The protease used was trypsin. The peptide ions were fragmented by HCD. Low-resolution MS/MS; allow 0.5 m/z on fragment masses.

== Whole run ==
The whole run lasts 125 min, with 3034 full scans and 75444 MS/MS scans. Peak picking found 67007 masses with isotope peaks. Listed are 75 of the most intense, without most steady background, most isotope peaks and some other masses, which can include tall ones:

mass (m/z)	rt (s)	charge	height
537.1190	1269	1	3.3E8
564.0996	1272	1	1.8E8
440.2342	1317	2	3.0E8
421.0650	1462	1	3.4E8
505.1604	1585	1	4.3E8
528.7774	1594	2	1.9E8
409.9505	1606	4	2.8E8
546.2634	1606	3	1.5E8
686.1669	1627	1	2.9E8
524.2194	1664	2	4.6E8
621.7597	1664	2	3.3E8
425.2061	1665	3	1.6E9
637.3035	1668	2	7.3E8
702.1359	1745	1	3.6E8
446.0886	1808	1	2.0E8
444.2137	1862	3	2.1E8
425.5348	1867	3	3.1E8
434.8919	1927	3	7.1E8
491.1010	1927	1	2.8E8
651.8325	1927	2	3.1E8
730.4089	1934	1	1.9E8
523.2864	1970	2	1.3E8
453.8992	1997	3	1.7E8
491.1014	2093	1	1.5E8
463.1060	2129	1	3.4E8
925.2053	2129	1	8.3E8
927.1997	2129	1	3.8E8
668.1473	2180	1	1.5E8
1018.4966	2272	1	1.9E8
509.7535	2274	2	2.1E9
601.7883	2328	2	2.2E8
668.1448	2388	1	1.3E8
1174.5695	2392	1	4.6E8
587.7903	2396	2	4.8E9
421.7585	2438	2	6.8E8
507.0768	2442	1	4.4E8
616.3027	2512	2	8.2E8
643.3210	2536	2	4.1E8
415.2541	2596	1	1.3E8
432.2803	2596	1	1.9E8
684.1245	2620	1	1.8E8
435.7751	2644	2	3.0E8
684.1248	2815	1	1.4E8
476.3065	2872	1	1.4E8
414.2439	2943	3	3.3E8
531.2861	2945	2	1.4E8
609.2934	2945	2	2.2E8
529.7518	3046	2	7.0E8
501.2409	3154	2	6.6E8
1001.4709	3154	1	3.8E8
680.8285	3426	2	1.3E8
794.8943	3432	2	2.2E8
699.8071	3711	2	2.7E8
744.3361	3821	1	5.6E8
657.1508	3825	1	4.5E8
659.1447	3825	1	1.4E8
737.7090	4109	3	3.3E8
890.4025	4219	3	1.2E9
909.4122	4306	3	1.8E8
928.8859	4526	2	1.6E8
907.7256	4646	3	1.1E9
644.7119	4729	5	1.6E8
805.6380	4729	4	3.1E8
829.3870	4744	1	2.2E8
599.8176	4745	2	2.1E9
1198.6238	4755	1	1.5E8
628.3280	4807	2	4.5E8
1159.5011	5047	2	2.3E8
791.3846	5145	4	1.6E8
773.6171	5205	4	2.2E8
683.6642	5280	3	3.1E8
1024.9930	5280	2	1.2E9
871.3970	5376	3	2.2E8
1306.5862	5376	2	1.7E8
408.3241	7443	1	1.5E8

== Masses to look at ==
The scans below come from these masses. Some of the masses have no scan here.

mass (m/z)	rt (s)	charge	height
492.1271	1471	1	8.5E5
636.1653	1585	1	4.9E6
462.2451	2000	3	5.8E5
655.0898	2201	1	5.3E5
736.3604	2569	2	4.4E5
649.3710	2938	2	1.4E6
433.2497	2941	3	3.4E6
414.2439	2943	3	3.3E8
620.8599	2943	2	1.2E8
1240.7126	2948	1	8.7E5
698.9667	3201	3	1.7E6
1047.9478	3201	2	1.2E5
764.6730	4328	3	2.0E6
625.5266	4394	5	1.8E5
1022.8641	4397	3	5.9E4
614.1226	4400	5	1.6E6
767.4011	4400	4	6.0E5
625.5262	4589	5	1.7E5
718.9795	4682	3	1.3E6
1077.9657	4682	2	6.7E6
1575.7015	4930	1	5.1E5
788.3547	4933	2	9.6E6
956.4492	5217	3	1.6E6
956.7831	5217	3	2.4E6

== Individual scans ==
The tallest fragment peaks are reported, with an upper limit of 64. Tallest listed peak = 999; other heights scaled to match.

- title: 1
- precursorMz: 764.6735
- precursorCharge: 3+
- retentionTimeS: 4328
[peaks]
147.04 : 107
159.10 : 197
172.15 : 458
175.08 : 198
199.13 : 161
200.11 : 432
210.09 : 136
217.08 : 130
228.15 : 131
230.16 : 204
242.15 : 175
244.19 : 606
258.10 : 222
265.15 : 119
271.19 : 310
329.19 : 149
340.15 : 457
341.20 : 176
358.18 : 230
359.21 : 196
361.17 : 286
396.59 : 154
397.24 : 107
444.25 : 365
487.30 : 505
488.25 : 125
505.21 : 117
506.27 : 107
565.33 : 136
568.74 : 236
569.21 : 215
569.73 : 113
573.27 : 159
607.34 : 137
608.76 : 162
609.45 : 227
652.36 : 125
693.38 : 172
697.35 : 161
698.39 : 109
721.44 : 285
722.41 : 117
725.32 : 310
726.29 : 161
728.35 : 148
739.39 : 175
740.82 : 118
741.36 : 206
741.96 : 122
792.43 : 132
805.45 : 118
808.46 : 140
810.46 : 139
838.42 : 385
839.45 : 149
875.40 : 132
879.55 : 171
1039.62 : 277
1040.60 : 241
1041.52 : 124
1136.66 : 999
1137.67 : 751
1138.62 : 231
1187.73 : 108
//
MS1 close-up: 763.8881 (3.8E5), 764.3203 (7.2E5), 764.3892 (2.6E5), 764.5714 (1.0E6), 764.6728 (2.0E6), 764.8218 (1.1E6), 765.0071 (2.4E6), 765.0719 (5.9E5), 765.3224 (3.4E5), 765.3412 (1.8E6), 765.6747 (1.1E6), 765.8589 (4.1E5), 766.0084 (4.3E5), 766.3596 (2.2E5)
Matched peaks: 147.04 (y1+) | 244.19 (y2+) | 565.33 (y5+) | 693.38 (y6+) | 808.46 (y7+) | 1039.62 (y9+) | 1136.66 (y10+) | 568.74 (y10++) | 741.96 (y13++) | 200.11 (b2+) | 271.19 (b3+) | 358.18 (b4+) | 505.21 (b5+) | 652.36 (b6+) | 739.39 (b7+) | 810.46 (b8+) | 609.45 (y11-H2O++) | 340.15 (b4-H2O+) | 487.30 (b5-H2O+) | 721.44 (b7-H2O+) | 792.43 (b8-H2O+) | 172.15 (a2+) | 488.25 (b5-H2O+ isotope) | 722.41 (b7-H2O+ isotope) | 1137.67 (y10+ isotope)
Best candidate: [Carbamidomethyl]-AAASFFSASC[Carbamidomethyl]VPC[Carbamidomethyl]ADQSSFPK
Confidence: favoured

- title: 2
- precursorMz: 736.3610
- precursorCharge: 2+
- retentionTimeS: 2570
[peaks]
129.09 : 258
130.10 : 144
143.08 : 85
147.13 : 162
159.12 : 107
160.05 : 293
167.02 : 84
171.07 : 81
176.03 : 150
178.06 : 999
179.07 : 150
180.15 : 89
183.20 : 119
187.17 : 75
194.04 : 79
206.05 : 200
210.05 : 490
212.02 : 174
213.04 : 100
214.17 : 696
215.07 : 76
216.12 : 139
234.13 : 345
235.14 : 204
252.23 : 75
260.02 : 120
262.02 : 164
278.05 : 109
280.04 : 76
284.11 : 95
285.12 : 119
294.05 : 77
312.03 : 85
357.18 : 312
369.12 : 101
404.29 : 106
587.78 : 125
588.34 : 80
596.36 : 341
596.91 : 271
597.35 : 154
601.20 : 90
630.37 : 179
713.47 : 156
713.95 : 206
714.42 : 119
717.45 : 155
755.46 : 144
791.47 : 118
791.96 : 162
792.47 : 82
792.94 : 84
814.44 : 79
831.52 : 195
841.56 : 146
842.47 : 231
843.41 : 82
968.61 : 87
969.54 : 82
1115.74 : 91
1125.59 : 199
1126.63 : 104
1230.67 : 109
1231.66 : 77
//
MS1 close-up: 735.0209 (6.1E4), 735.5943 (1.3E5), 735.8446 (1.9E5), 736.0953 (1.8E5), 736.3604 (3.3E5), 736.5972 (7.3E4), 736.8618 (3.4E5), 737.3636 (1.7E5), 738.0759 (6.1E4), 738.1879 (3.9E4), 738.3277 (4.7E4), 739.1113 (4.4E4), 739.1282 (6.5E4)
Matched peaks: 147.13 (y1+) | 234.13 (y2+) | 404.29 (y4+) | 630.37 (y6+) | 717.45 (y7+) | 831.52 (y8+) | 968.61 (y9+) | 1230.67 (y11+) | 129.09 (b1+) | 357.18 (b3+) | 755.46 (b6+) | 842.47 (b7+) | 1125.59 (b10+) | 216.12 (y2-H2O+) | 214.17 (a2+) | 843.41 (b7+ isotope) | 1126.63 (b10+ isotope) | 1231.66 (y11+ isotope)
Best candidate: [Carbamidomethyl]-ALDFHNSPEGISK
Confidence: favoured
Other contenders: ALD[Carbamidomethyl]FHNSPEGISK, outside chance
Positional isomers that this scan does not fully resolve.

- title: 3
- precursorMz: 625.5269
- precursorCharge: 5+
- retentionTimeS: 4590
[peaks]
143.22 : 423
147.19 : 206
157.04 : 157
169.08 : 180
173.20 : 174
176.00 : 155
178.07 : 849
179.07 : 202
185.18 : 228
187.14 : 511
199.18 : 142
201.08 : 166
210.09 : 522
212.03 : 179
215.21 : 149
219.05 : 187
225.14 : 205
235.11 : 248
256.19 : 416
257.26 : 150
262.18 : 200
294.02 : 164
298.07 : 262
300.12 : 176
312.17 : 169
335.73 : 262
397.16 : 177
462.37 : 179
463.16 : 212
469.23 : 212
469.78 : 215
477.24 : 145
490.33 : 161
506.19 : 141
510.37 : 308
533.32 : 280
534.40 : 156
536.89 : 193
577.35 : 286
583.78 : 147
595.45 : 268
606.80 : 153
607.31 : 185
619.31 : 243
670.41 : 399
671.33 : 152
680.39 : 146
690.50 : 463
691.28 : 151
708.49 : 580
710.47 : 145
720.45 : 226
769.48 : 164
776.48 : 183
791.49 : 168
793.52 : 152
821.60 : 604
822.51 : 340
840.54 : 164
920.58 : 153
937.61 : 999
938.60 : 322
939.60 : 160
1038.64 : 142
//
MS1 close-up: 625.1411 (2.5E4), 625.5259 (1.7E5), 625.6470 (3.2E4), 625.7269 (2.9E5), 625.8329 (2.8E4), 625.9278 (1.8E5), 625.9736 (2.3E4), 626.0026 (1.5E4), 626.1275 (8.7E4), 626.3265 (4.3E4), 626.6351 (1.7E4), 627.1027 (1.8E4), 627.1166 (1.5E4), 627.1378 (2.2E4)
Matched peaks: 147.19 (y1+) | 262.18 (y2+) | 462.37 (y4+) | 533.32 (y5+) | 670.41 (y6+) | 335.73 (y6++) | 769.48 (y7+) | 840.54 (y8+) | 937.61 (y9+) | 1038.64 (y10+) | 595.45 (b5+) | 708.49 (b6+) | 821.60 (b7+) | 490.33 (b4-H2O+) | 577.35 (b5-H2O+) | 690.50 (b6-H2O+) | 143.22 (a1+) | 256.19 (a2+) | 793.52 (a7+) | 920.58 (b8+ or y9-NH3+) | 671.33 (y6+ isotope) | 822.51 (b7+ isotope) | 938.60 (y9+ isotope)
Best candidate: [Carbamidomethyl]-LLSHSLLVTLAC[Carbamidomethyl]HHPSDFTPAVHASLDK
Confidence: uncertain
Other contenders: LLSH[Carbamidomethyl]SLLVTLAC[Carbamidomethyl]HHPSDFTPAVHASLDK, outside chance
Positional isomers that this scan does not fully resolve.

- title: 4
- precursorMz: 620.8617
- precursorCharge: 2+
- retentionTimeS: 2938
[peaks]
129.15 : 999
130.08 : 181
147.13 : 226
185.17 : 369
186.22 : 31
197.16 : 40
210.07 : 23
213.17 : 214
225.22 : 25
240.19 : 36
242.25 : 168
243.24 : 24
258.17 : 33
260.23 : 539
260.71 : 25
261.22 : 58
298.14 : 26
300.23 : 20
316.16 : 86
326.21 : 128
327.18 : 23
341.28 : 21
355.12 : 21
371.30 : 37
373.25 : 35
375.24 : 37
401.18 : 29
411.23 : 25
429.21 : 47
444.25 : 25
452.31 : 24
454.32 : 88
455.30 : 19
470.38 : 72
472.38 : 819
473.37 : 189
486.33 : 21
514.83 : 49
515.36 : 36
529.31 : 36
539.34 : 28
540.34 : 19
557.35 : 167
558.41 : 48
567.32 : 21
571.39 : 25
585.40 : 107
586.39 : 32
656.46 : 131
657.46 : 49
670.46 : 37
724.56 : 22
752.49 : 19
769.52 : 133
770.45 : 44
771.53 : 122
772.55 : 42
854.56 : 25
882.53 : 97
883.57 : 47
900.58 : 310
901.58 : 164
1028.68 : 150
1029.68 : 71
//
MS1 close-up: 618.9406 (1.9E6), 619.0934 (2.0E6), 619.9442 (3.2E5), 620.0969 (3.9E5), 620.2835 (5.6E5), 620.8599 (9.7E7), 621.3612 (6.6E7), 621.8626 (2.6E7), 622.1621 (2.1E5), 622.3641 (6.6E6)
Matched peaks: 147.13 (y1+) | 260.23 (y2+) | 375.24 (y3+) | 472.38 (y4+) | 771.53 (y7+) | 900.58 (y8+) | 1028.68 (y9+) | 514.83 (y9++) | 571.39 (y10++) | 213.17 (b2+) | 341.28 (b3+) | 470.38 (b4+) | 769.52 (b7+) | 129.15 (y1-H2O+) | 242.25 (y2-H2O+) | 454.32 (y4-H2O+) | 882.53 (y8-H2O+) | 452.31 (b4-H2O+) | 752.49 (b7-NH3+) | 185.17 (a2+) | 585.40 (y5+ or b5+) | 656.46 (y6+ or b6+) | 473.37 (y4+ isotope) | 770.45 (b7+ isotope) | 772.55 (y7+ isotope) | 901.58 (y8+ isotope) | 1029.68 (y9+ isotope)
Best candidate: VLKEDALPDLK
Confidence: secure

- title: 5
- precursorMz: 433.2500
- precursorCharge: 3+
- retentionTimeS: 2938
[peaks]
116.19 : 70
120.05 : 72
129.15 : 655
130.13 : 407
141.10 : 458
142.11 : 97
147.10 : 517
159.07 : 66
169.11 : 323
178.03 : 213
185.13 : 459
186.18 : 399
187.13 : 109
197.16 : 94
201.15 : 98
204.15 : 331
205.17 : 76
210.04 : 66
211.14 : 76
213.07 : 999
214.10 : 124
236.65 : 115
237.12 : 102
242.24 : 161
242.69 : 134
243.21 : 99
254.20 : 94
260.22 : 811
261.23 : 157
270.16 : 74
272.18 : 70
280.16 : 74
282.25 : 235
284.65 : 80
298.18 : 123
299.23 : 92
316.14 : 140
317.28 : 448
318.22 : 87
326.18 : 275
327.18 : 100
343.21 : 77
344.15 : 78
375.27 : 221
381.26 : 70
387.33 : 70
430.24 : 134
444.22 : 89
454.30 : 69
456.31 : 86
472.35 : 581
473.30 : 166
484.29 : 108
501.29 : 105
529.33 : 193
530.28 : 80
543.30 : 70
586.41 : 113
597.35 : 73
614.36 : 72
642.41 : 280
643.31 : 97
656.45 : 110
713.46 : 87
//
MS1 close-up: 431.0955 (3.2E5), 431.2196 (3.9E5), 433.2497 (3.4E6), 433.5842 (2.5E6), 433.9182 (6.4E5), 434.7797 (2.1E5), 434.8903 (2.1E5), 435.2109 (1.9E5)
Matched peaks: 147.10 (y1+) | 260.22 (y2+) | 375.27 (y3+) | 472.35 (y4+) | 236.65 (y4++) | 656.45 (y6+) | 543.30 (y9++) | 213.07 (b2+) | 642.41 (b5+) | 713.46 (b6+) | 129.15 (y1-H2O+) | 242.24 (y2-H2O+) | 454.30 (y4-H2O+) | 185.13 (a2+) | 473.30 (y4+ isotope) | 643.31 (b5+ isotope)
Best candidate: VLKE[Carbamidomethyl]DALPDLK
Confidence: outside chance
Other contenders: VLKED[Carbamidomethyl]ALPDLK, outside chance; [Carbamidomethyl]-VLKEDALPDLK, outside chance; VLK[Carbamidomethyl]EDALPDLK, outside chance
Positional isomers that this scan does not fully resolve.

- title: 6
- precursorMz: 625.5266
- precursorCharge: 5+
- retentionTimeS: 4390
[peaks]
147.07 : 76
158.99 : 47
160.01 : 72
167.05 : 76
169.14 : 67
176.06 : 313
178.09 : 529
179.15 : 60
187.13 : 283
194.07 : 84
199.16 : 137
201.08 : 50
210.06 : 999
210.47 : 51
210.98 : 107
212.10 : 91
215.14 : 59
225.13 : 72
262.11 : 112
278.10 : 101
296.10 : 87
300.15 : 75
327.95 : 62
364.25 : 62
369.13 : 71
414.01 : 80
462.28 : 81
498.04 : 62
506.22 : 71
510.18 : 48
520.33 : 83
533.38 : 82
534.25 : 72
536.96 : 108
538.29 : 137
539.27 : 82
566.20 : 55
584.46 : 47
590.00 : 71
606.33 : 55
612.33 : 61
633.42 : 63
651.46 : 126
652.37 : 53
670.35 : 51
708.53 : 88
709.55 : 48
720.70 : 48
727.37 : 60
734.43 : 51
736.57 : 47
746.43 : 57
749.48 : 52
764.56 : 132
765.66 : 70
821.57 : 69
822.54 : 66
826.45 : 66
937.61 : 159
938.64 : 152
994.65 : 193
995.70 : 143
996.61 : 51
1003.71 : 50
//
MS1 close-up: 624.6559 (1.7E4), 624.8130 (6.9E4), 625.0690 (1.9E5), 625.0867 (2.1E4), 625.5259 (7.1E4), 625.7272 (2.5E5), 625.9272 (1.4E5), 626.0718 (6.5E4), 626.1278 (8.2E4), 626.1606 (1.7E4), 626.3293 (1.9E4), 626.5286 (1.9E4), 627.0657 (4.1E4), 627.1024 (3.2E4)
Matched peaks: 262.11 (y2+) | 462.28 (y4+) | 533.38 (y5+) | 727.37 (y6+) | 364.25 (y6++) | 826.45 (y7+) | 994.65 (y9+) | 937.61 (y25+++) | 538.29 (b5+) | 651.46 (b6+) | 764.56 (b7+) | 520.33 (b5-H2O+) | 633.42 (b6-H2O+) | 199.16 (a2+) | 736.57 (a7+) | 652.37 (b6+ isotope) | 765.66 (b7+ isotope) | 995.70 (y9+ isotope)
Best candidate: LLSHSLLVTLAC[Carbamidomethyl]HHPSDFTPAVH[Carbamidomethyl]ASLDK
Confidence: favoured

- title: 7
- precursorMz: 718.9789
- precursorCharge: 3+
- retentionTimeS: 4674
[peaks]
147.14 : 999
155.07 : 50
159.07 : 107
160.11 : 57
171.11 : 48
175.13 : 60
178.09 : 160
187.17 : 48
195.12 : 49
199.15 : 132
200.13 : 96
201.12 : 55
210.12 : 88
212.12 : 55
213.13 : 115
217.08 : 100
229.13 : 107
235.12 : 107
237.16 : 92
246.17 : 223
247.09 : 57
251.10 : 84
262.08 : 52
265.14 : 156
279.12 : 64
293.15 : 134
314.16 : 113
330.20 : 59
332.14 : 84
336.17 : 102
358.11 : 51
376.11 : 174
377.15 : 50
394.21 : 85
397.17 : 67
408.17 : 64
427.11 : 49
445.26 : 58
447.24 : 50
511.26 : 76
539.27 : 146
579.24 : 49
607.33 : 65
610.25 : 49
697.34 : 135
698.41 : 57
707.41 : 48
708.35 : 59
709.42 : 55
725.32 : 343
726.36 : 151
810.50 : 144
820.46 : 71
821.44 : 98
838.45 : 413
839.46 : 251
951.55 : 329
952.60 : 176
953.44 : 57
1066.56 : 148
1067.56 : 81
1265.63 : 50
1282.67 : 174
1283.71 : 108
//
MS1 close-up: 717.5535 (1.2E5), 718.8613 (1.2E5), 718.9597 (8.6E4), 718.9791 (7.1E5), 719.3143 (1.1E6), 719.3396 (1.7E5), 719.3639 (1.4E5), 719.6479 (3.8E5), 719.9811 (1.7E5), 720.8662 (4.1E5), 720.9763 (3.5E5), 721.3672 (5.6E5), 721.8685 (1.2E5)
Matched peaks: 147.14 (y1+) | 246.17 (y2+) | 539.27 (b5+) | 725.32 (b6+) | 951.55 (b8+) | 1066.56 (b9+) | 1282.67 (b11+) | 229.13 (y2-NH3+) | 155.07 (b2-NH3+) | 708.35 (b6-NH3+) | 820.46 (b7-H2O+) | 821.44 (b7-NH3+) | 1265.63 (b11-NH3+) | 511.26 (a5+) | 697.34 (a6+) | 838.45 (b7+ or b14++) | 159.07 (immonium W) | 726.36 (b6+ isotope) | 952.60 (b8+ isotope) | 1067.56 (b9+ isotope) | 1283.71 (b11+ isotope)
Best candidate: GNDDHWIIDTDYETYAVQ
Confidence: probable

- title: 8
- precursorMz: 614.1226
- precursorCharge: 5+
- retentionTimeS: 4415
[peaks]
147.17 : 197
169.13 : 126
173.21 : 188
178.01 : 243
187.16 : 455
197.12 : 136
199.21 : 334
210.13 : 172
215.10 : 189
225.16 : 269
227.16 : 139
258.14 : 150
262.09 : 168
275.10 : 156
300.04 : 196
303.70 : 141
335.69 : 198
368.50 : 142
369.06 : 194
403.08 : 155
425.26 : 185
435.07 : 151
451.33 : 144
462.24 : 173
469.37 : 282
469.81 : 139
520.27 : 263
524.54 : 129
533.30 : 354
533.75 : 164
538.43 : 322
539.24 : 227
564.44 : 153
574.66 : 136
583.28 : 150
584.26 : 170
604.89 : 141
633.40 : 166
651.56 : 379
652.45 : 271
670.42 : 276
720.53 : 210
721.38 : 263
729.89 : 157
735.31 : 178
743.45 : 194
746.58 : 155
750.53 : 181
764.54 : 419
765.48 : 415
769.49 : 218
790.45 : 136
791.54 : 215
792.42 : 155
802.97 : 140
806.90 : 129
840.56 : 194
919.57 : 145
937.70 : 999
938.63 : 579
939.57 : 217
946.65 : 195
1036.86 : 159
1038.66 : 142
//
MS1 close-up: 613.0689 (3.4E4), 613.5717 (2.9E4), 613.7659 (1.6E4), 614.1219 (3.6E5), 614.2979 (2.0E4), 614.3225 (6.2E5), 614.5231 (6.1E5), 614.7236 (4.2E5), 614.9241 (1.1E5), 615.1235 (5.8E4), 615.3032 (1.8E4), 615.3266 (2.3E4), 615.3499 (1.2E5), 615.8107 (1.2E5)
Matched peaks: 147.17 (y1+) | 262.09 (y2+) | 462.24 (y4+) | 533.30 (y5+) | 670.42 (y6+) | 769.49 (y7+) | 840.56 (y8+) | 937.70 (y9+) | 469.37 (y9++) | 1038.66 (y10+) | 227.16 (b2+) | 451.33 (b4+) | 538.43 (b5+) | 651.56 (b6+) | 764.54 (b7+) | 919.57 (y9-H2O+) | 633.40 (b6-H2O+) | 946.65 (b9-H2O+) | 199.21 (a2+) | 938.63 (y9+ isotope)
Best candidate: LLSHSLLVTLAC[Carbamidomethyl]HHPSDFTPAVHASLDK
Confidence: secure

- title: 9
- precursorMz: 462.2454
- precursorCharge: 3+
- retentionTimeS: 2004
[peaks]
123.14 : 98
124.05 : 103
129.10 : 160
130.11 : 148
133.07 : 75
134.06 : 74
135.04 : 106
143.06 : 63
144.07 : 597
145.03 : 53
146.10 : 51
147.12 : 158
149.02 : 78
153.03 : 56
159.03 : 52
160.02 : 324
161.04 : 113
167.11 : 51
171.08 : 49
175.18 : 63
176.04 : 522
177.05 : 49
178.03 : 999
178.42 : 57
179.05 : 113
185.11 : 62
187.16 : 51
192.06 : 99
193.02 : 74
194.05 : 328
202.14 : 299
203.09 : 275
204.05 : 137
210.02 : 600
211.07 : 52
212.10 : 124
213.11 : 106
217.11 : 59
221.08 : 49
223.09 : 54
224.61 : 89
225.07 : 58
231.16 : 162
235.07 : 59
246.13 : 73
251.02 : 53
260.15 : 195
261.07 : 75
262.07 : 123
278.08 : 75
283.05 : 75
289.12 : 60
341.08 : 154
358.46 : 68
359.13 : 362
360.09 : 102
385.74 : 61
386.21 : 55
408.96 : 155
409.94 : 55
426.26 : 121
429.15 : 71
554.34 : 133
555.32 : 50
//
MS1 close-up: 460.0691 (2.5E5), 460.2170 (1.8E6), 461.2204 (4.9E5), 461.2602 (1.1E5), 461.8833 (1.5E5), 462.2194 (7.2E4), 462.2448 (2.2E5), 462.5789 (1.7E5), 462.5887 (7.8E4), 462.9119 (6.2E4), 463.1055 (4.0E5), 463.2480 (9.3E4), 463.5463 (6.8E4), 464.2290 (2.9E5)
Matched peaks: nothing assigned
Best candidate: unknown

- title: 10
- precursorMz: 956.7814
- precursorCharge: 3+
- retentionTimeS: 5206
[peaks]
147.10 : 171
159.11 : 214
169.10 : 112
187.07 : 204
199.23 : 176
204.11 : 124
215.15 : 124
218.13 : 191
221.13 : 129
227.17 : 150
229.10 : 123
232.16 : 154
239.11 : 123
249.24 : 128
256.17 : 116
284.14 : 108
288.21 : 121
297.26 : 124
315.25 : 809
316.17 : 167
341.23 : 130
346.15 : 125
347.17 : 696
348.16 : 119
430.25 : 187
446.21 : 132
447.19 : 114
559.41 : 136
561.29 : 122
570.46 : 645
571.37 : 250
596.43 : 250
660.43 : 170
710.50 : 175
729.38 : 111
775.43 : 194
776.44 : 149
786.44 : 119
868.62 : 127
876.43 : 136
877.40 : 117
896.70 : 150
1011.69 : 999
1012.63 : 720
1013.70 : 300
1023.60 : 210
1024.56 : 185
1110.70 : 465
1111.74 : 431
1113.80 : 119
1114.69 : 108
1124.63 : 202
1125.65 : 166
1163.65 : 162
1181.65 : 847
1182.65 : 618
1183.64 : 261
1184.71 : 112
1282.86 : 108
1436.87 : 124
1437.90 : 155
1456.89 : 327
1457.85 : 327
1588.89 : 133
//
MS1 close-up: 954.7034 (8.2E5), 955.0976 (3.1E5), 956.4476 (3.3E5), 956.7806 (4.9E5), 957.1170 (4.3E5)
Matched peaks: 147.10 (y1+) | 218.13 (y2+) | 315.25 (y3+) | 430.25 (y4+) | 559.41 (y5+) | 660.43 (y6+) | 775.43 (y7+) | 876.43 (y8+) | 1023.60 (y9+) | 1124.63 (y10+) | 1181.65 (y11+) | 256.17 (b2+) | 596.43 (b5+) | 710.50 (b6+) | 896.70 (b7+) | 1011.69 (b8+) | 1110.70 (b9+) | 1456.89 (b12+) | 297.26 (y3-H2O+) | 1163.65 (y11-H2O+) | 868.62 (a7+) | 159.11 (immonium W) | 1012.63 (b8+ isotope) | 1125.65 (y10+ isotope) | 1182.65 (y11+ isotope) | 1457.85 (b12+ isotope)
Best candidate: VRLLNNWDVC[Carbamidomethyl]ADMVGTFTDTEDPAK picked at isotope +1
Confidence: favoured

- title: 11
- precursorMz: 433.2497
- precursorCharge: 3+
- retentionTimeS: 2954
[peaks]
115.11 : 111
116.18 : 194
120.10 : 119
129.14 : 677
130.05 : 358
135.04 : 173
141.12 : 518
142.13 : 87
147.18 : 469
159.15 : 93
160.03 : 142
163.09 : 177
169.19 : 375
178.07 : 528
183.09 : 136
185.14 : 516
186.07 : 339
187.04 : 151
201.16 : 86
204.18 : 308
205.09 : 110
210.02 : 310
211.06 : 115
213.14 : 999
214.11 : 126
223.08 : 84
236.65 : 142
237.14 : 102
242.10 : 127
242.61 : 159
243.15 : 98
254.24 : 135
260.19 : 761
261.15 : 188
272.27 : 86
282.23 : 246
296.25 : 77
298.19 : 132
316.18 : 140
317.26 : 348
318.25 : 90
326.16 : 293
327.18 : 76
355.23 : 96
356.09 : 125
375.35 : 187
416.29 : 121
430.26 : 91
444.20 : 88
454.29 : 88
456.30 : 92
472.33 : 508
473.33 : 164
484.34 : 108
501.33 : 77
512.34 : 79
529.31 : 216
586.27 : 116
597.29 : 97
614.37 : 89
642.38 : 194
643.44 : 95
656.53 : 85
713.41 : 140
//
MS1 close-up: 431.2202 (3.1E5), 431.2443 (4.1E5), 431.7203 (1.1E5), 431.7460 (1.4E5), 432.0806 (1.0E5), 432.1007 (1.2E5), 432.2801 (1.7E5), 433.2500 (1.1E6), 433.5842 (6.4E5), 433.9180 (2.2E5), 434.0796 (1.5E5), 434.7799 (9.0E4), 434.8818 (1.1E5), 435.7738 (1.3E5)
Matched peaks: 147.18 (y1+) | 260.19 (y2+) | 375.35 (y3+) | 472.33 (y4+) | 656.53 (y6+) | 213.14 (b2+) | 642.38 (b5+) | 713.41 (b6+) | 129.14 (y1-H2O+) | 454.29 (y4-H2O+) | 185.14 (a2+) | 473.33 (y4+ isotope) | 643.44 (b5+ isotope)
Best candidate: VLKE[Carbamidomethyl]DALPDLK
Confidence: outside chance
Other contenders: VLKED[Carbamidomethyl]ALPDLK, outside chance; [Carbamidomethyl]-VLKEDALPDLK, outside chance; VLK[Carbamidomethyl]EDALPDLK, outside chance
Positional isomers that this scan does not fully resolve.

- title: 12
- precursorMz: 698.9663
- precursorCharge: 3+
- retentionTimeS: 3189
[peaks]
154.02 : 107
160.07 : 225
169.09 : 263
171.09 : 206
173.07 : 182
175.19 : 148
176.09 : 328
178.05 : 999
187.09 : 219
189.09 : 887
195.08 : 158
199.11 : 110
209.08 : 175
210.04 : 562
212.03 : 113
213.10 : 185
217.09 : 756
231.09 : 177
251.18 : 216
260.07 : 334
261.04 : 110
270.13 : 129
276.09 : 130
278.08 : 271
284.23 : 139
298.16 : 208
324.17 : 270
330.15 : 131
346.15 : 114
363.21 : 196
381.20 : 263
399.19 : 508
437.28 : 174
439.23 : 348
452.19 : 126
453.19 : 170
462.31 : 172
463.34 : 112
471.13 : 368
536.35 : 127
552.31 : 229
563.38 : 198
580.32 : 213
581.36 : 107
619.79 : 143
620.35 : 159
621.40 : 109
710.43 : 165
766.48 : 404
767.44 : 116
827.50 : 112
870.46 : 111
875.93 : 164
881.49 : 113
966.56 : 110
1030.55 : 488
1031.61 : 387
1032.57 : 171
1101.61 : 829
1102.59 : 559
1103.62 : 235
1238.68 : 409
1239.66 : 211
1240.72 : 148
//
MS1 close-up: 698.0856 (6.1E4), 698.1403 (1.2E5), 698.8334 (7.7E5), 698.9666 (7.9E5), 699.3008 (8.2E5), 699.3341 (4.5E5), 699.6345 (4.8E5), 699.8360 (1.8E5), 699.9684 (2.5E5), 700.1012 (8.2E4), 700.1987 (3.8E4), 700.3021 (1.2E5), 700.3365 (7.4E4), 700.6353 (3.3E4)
Matched peaks: 175.19 (y1+) | 276.09 (y2+) | 462.31 (y4+) | 563.38 (y5+) | 710.43 (y6+) | 870.46 (y7+) | 1030.55 (y8+) | 1101.61 (y9+) | 1238.68 (y10+) | 619.79 (y10++) | 217.09 (b2+) | 346.15 (b3+) | 199.11 (b2-H2O+) | 189.09 (a2+) | 1031.61 (y8+ isotope) | 1102.59 (y9+ isotope) | 1239.66 (y10+ isotope)
Best candidate: SEEPADDLHAC[Carbamidomethyl]C[Carbamidomethyl]FTSVTR
Confidence: secure

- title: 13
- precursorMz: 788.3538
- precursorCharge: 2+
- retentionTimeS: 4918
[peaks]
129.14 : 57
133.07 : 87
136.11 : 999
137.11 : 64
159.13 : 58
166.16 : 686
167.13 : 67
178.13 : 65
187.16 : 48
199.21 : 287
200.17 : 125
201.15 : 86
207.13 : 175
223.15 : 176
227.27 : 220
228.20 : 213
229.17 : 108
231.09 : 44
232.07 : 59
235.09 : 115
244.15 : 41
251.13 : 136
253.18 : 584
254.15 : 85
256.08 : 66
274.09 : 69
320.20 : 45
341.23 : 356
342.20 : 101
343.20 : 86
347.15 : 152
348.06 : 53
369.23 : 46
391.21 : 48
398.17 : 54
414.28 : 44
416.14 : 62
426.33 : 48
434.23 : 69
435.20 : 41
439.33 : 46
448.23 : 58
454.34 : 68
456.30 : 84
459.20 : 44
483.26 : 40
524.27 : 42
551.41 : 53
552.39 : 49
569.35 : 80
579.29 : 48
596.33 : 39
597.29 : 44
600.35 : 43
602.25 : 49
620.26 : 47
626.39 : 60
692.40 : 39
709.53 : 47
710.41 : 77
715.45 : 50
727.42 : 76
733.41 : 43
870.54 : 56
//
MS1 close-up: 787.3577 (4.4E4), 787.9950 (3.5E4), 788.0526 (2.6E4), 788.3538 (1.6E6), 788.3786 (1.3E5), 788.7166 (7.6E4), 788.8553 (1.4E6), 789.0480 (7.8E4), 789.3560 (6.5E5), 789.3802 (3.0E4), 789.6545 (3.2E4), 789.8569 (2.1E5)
Matched peaks: 166.16 (y1+) | 253.18 (y2+) | 416.14 (y3+) | 227.27 (b2+) | 341.23 (b3+) | 454.34 (b4+) | 569.35 (b5+) | 626.39 (b6+) | 727.42 (b7+) | 235.09 (y2-H2O+) | 398.17 (y3-H2O+) | 600.35 (y5-H2O+) | 551.41 (b5-H2O+) | 710.41 (b7-NH3+) | 870.54 (b8-NH3+) | 199.21 (a2+) | 426.33 (a4+) | 136.11 (immonium Y)
Best candidate: LLNLDGTC[Carbamidomethyl]ADSYSF
Confidence: secure

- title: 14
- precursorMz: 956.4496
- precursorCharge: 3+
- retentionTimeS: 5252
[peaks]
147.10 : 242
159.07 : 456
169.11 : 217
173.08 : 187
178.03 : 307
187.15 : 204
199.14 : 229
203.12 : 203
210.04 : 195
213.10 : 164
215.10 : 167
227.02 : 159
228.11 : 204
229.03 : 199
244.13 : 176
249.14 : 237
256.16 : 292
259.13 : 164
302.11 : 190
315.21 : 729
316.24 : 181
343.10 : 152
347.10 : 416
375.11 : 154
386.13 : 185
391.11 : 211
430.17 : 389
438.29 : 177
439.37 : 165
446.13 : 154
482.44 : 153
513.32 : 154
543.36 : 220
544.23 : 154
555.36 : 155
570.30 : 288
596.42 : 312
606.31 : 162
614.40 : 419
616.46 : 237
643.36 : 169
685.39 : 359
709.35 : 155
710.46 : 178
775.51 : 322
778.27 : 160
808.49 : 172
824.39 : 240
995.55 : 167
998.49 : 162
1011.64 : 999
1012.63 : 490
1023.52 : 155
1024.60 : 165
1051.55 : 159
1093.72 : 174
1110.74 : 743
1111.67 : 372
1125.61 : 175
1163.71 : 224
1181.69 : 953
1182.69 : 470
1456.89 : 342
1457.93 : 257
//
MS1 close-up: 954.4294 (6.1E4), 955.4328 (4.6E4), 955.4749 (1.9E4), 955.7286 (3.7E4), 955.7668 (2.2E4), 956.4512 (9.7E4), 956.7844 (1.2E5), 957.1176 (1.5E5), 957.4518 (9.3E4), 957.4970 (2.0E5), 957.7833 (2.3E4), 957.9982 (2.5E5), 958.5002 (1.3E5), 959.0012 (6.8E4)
Matched peaks: 147.10 (y1+) | 315.21 (y3+) | 430.17 (y4+) | 775.51 (y7+) | 1023.52 (y9+) | 1181.69 (y11+) | 256.16 (b2+) | 482.44 (b4+) | 596.42 (b5+) | 710.46 (b6+) | 1011.64 (b8+) | 1110.74 (b9+) | 1456.89 (b12+) | 643.36 (y6-NH3+) | 1093.72 (b9-NH3+) | 228.11 (a2+) | 159.07 (immonium W) | 1012.63 (b8+ isotope) | 1111.67 (b9+ isotope) | 1182.69 (y11+ isotope) | 1457.93 (b12+ isotope)
Best candidate: VRLLNNWDVC[Carbamidomethyl]ADMVGTFTDTEDPAK
Confidence: secure

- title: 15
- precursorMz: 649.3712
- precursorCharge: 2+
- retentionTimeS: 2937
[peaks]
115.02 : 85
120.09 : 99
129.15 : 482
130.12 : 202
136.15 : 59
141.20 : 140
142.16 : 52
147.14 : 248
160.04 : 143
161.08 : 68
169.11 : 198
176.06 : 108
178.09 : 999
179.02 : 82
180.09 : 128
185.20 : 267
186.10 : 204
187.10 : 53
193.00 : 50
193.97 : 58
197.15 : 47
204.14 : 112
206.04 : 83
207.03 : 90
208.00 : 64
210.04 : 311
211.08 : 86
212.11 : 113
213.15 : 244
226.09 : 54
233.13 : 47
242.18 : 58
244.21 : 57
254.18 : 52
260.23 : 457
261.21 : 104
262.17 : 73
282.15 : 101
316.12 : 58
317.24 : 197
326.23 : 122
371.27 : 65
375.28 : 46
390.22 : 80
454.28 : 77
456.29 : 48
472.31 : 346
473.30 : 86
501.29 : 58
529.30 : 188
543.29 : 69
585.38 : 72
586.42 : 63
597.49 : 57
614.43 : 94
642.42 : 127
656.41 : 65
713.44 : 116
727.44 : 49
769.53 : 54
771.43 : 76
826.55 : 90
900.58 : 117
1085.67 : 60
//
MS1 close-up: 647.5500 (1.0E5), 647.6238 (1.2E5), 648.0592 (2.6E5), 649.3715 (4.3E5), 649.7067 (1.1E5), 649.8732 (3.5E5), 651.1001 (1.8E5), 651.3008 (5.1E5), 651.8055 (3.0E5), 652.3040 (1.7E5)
Matched peaks: nothing assigned
Best candidate: no reliable match

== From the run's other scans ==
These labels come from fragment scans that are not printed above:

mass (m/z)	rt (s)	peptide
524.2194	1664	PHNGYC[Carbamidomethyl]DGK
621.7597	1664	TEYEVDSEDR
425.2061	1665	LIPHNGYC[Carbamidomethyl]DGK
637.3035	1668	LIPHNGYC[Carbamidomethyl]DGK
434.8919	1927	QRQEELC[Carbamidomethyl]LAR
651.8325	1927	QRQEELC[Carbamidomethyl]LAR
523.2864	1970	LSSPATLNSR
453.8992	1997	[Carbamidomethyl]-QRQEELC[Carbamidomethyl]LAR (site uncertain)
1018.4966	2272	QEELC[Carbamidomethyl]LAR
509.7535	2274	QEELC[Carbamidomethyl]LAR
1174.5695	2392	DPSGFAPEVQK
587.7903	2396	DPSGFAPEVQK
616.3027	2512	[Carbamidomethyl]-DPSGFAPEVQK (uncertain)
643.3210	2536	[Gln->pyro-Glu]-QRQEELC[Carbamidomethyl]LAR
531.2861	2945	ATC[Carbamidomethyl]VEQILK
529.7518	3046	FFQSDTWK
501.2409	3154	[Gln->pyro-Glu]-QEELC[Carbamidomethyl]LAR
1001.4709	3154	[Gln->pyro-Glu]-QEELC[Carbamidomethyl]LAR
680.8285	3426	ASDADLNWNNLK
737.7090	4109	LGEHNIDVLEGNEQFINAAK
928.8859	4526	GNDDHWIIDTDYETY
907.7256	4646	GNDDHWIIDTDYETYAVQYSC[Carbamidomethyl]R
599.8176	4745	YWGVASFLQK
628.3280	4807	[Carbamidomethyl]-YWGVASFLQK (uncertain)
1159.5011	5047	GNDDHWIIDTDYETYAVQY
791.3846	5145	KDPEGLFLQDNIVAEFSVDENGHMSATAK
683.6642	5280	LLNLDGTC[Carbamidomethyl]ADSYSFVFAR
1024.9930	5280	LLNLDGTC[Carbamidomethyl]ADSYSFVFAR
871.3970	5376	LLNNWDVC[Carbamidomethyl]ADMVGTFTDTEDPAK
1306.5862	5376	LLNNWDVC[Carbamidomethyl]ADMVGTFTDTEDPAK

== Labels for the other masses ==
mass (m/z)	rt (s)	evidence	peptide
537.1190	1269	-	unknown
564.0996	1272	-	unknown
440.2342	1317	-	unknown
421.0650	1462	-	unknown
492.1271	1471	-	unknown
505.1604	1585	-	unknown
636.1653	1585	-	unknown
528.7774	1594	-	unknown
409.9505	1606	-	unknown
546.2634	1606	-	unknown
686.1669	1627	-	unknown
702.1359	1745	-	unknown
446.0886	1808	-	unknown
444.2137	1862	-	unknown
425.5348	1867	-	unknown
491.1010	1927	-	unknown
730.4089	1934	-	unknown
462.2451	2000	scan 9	unknown
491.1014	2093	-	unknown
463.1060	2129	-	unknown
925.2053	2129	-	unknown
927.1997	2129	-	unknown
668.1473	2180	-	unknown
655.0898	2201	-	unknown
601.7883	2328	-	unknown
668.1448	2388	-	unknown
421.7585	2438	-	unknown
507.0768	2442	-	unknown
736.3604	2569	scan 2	[Carbamidomethyl]-ALDFHNSPEGISK (site uncertain)
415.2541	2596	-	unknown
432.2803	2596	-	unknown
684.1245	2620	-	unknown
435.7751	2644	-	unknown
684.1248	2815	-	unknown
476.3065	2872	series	likely a PEG-type polymer or detergent, in a series 44.026 Da apart in neutral mass
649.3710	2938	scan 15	unknown
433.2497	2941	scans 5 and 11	VLKE[Carbamidomethyl]DALPDLK (only a guess)
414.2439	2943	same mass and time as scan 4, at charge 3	VLKEDALPDLK
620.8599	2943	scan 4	VLKEDALPDLK
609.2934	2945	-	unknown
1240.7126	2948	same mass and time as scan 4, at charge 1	VLKEDALPDLK
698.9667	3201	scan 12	SEEPADDLHAC[Carbamidomethyl]C[Carbamidomethyl]FTSVTR
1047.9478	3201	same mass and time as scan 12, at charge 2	SEEPADDLHAC[Carbamidomethyl]C[Carbamidomethyl]FTSVTR
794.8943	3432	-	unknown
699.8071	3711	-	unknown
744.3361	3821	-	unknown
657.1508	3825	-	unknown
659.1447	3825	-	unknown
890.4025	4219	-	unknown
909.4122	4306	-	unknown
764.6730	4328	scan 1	[Carbamidomethyl]-AAASFFSASC[Carbamidomethyl]VPC[Carbamidomethyl]ADQSSFPK (uncertain)
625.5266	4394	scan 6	LLSHSLLVTLAC[Carbamidomethyl]HHPSDFTPAVH[Carbamidomethyl]ASLDK (uncertain)
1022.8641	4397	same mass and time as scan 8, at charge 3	LLSHSLLVTLAC[Carbamidomethyl]HHPSDFTPAVHASLDK
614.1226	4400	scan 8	LLSHSLLVTLAC[Carbamidomethyl]HHPSDFTPAVHASLDK
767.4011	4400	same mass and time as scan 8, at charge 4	LLSHSLLVTLAC[Carbamidomethyl]HHPSDFTPAVHASLDK
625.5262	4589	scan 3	[Carbamidomethyl]-LLSHSLLVTLAC[Carbamidomethyl]HHPSDFTPAVHASLDK (uncertain)
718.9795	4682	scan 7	GNDDHWIIDTDYETYAVQ
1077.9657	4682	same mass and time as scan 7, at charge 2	GNDDHWIIDTDYETYAVQ
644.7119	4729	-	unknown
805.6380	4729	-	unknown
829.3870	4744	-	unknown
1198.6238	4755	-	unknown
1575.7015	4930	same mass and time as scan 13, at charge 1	LLNLDGTC[Carbamidomethyl]ADSYSF
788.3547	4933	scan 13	LLNLDGTC[Carbamidomethyl]ADSYSF
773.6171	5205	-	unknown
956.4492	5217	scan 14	VRLLNNWDVC[Carbamidomethyl]ADMVGTFTDTEDPAK
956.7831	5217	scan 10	VRLLNNWDVC[Carbamidomethyl]ADMVGTFTDTEDPAK picked at isotope +1 (uncertain)
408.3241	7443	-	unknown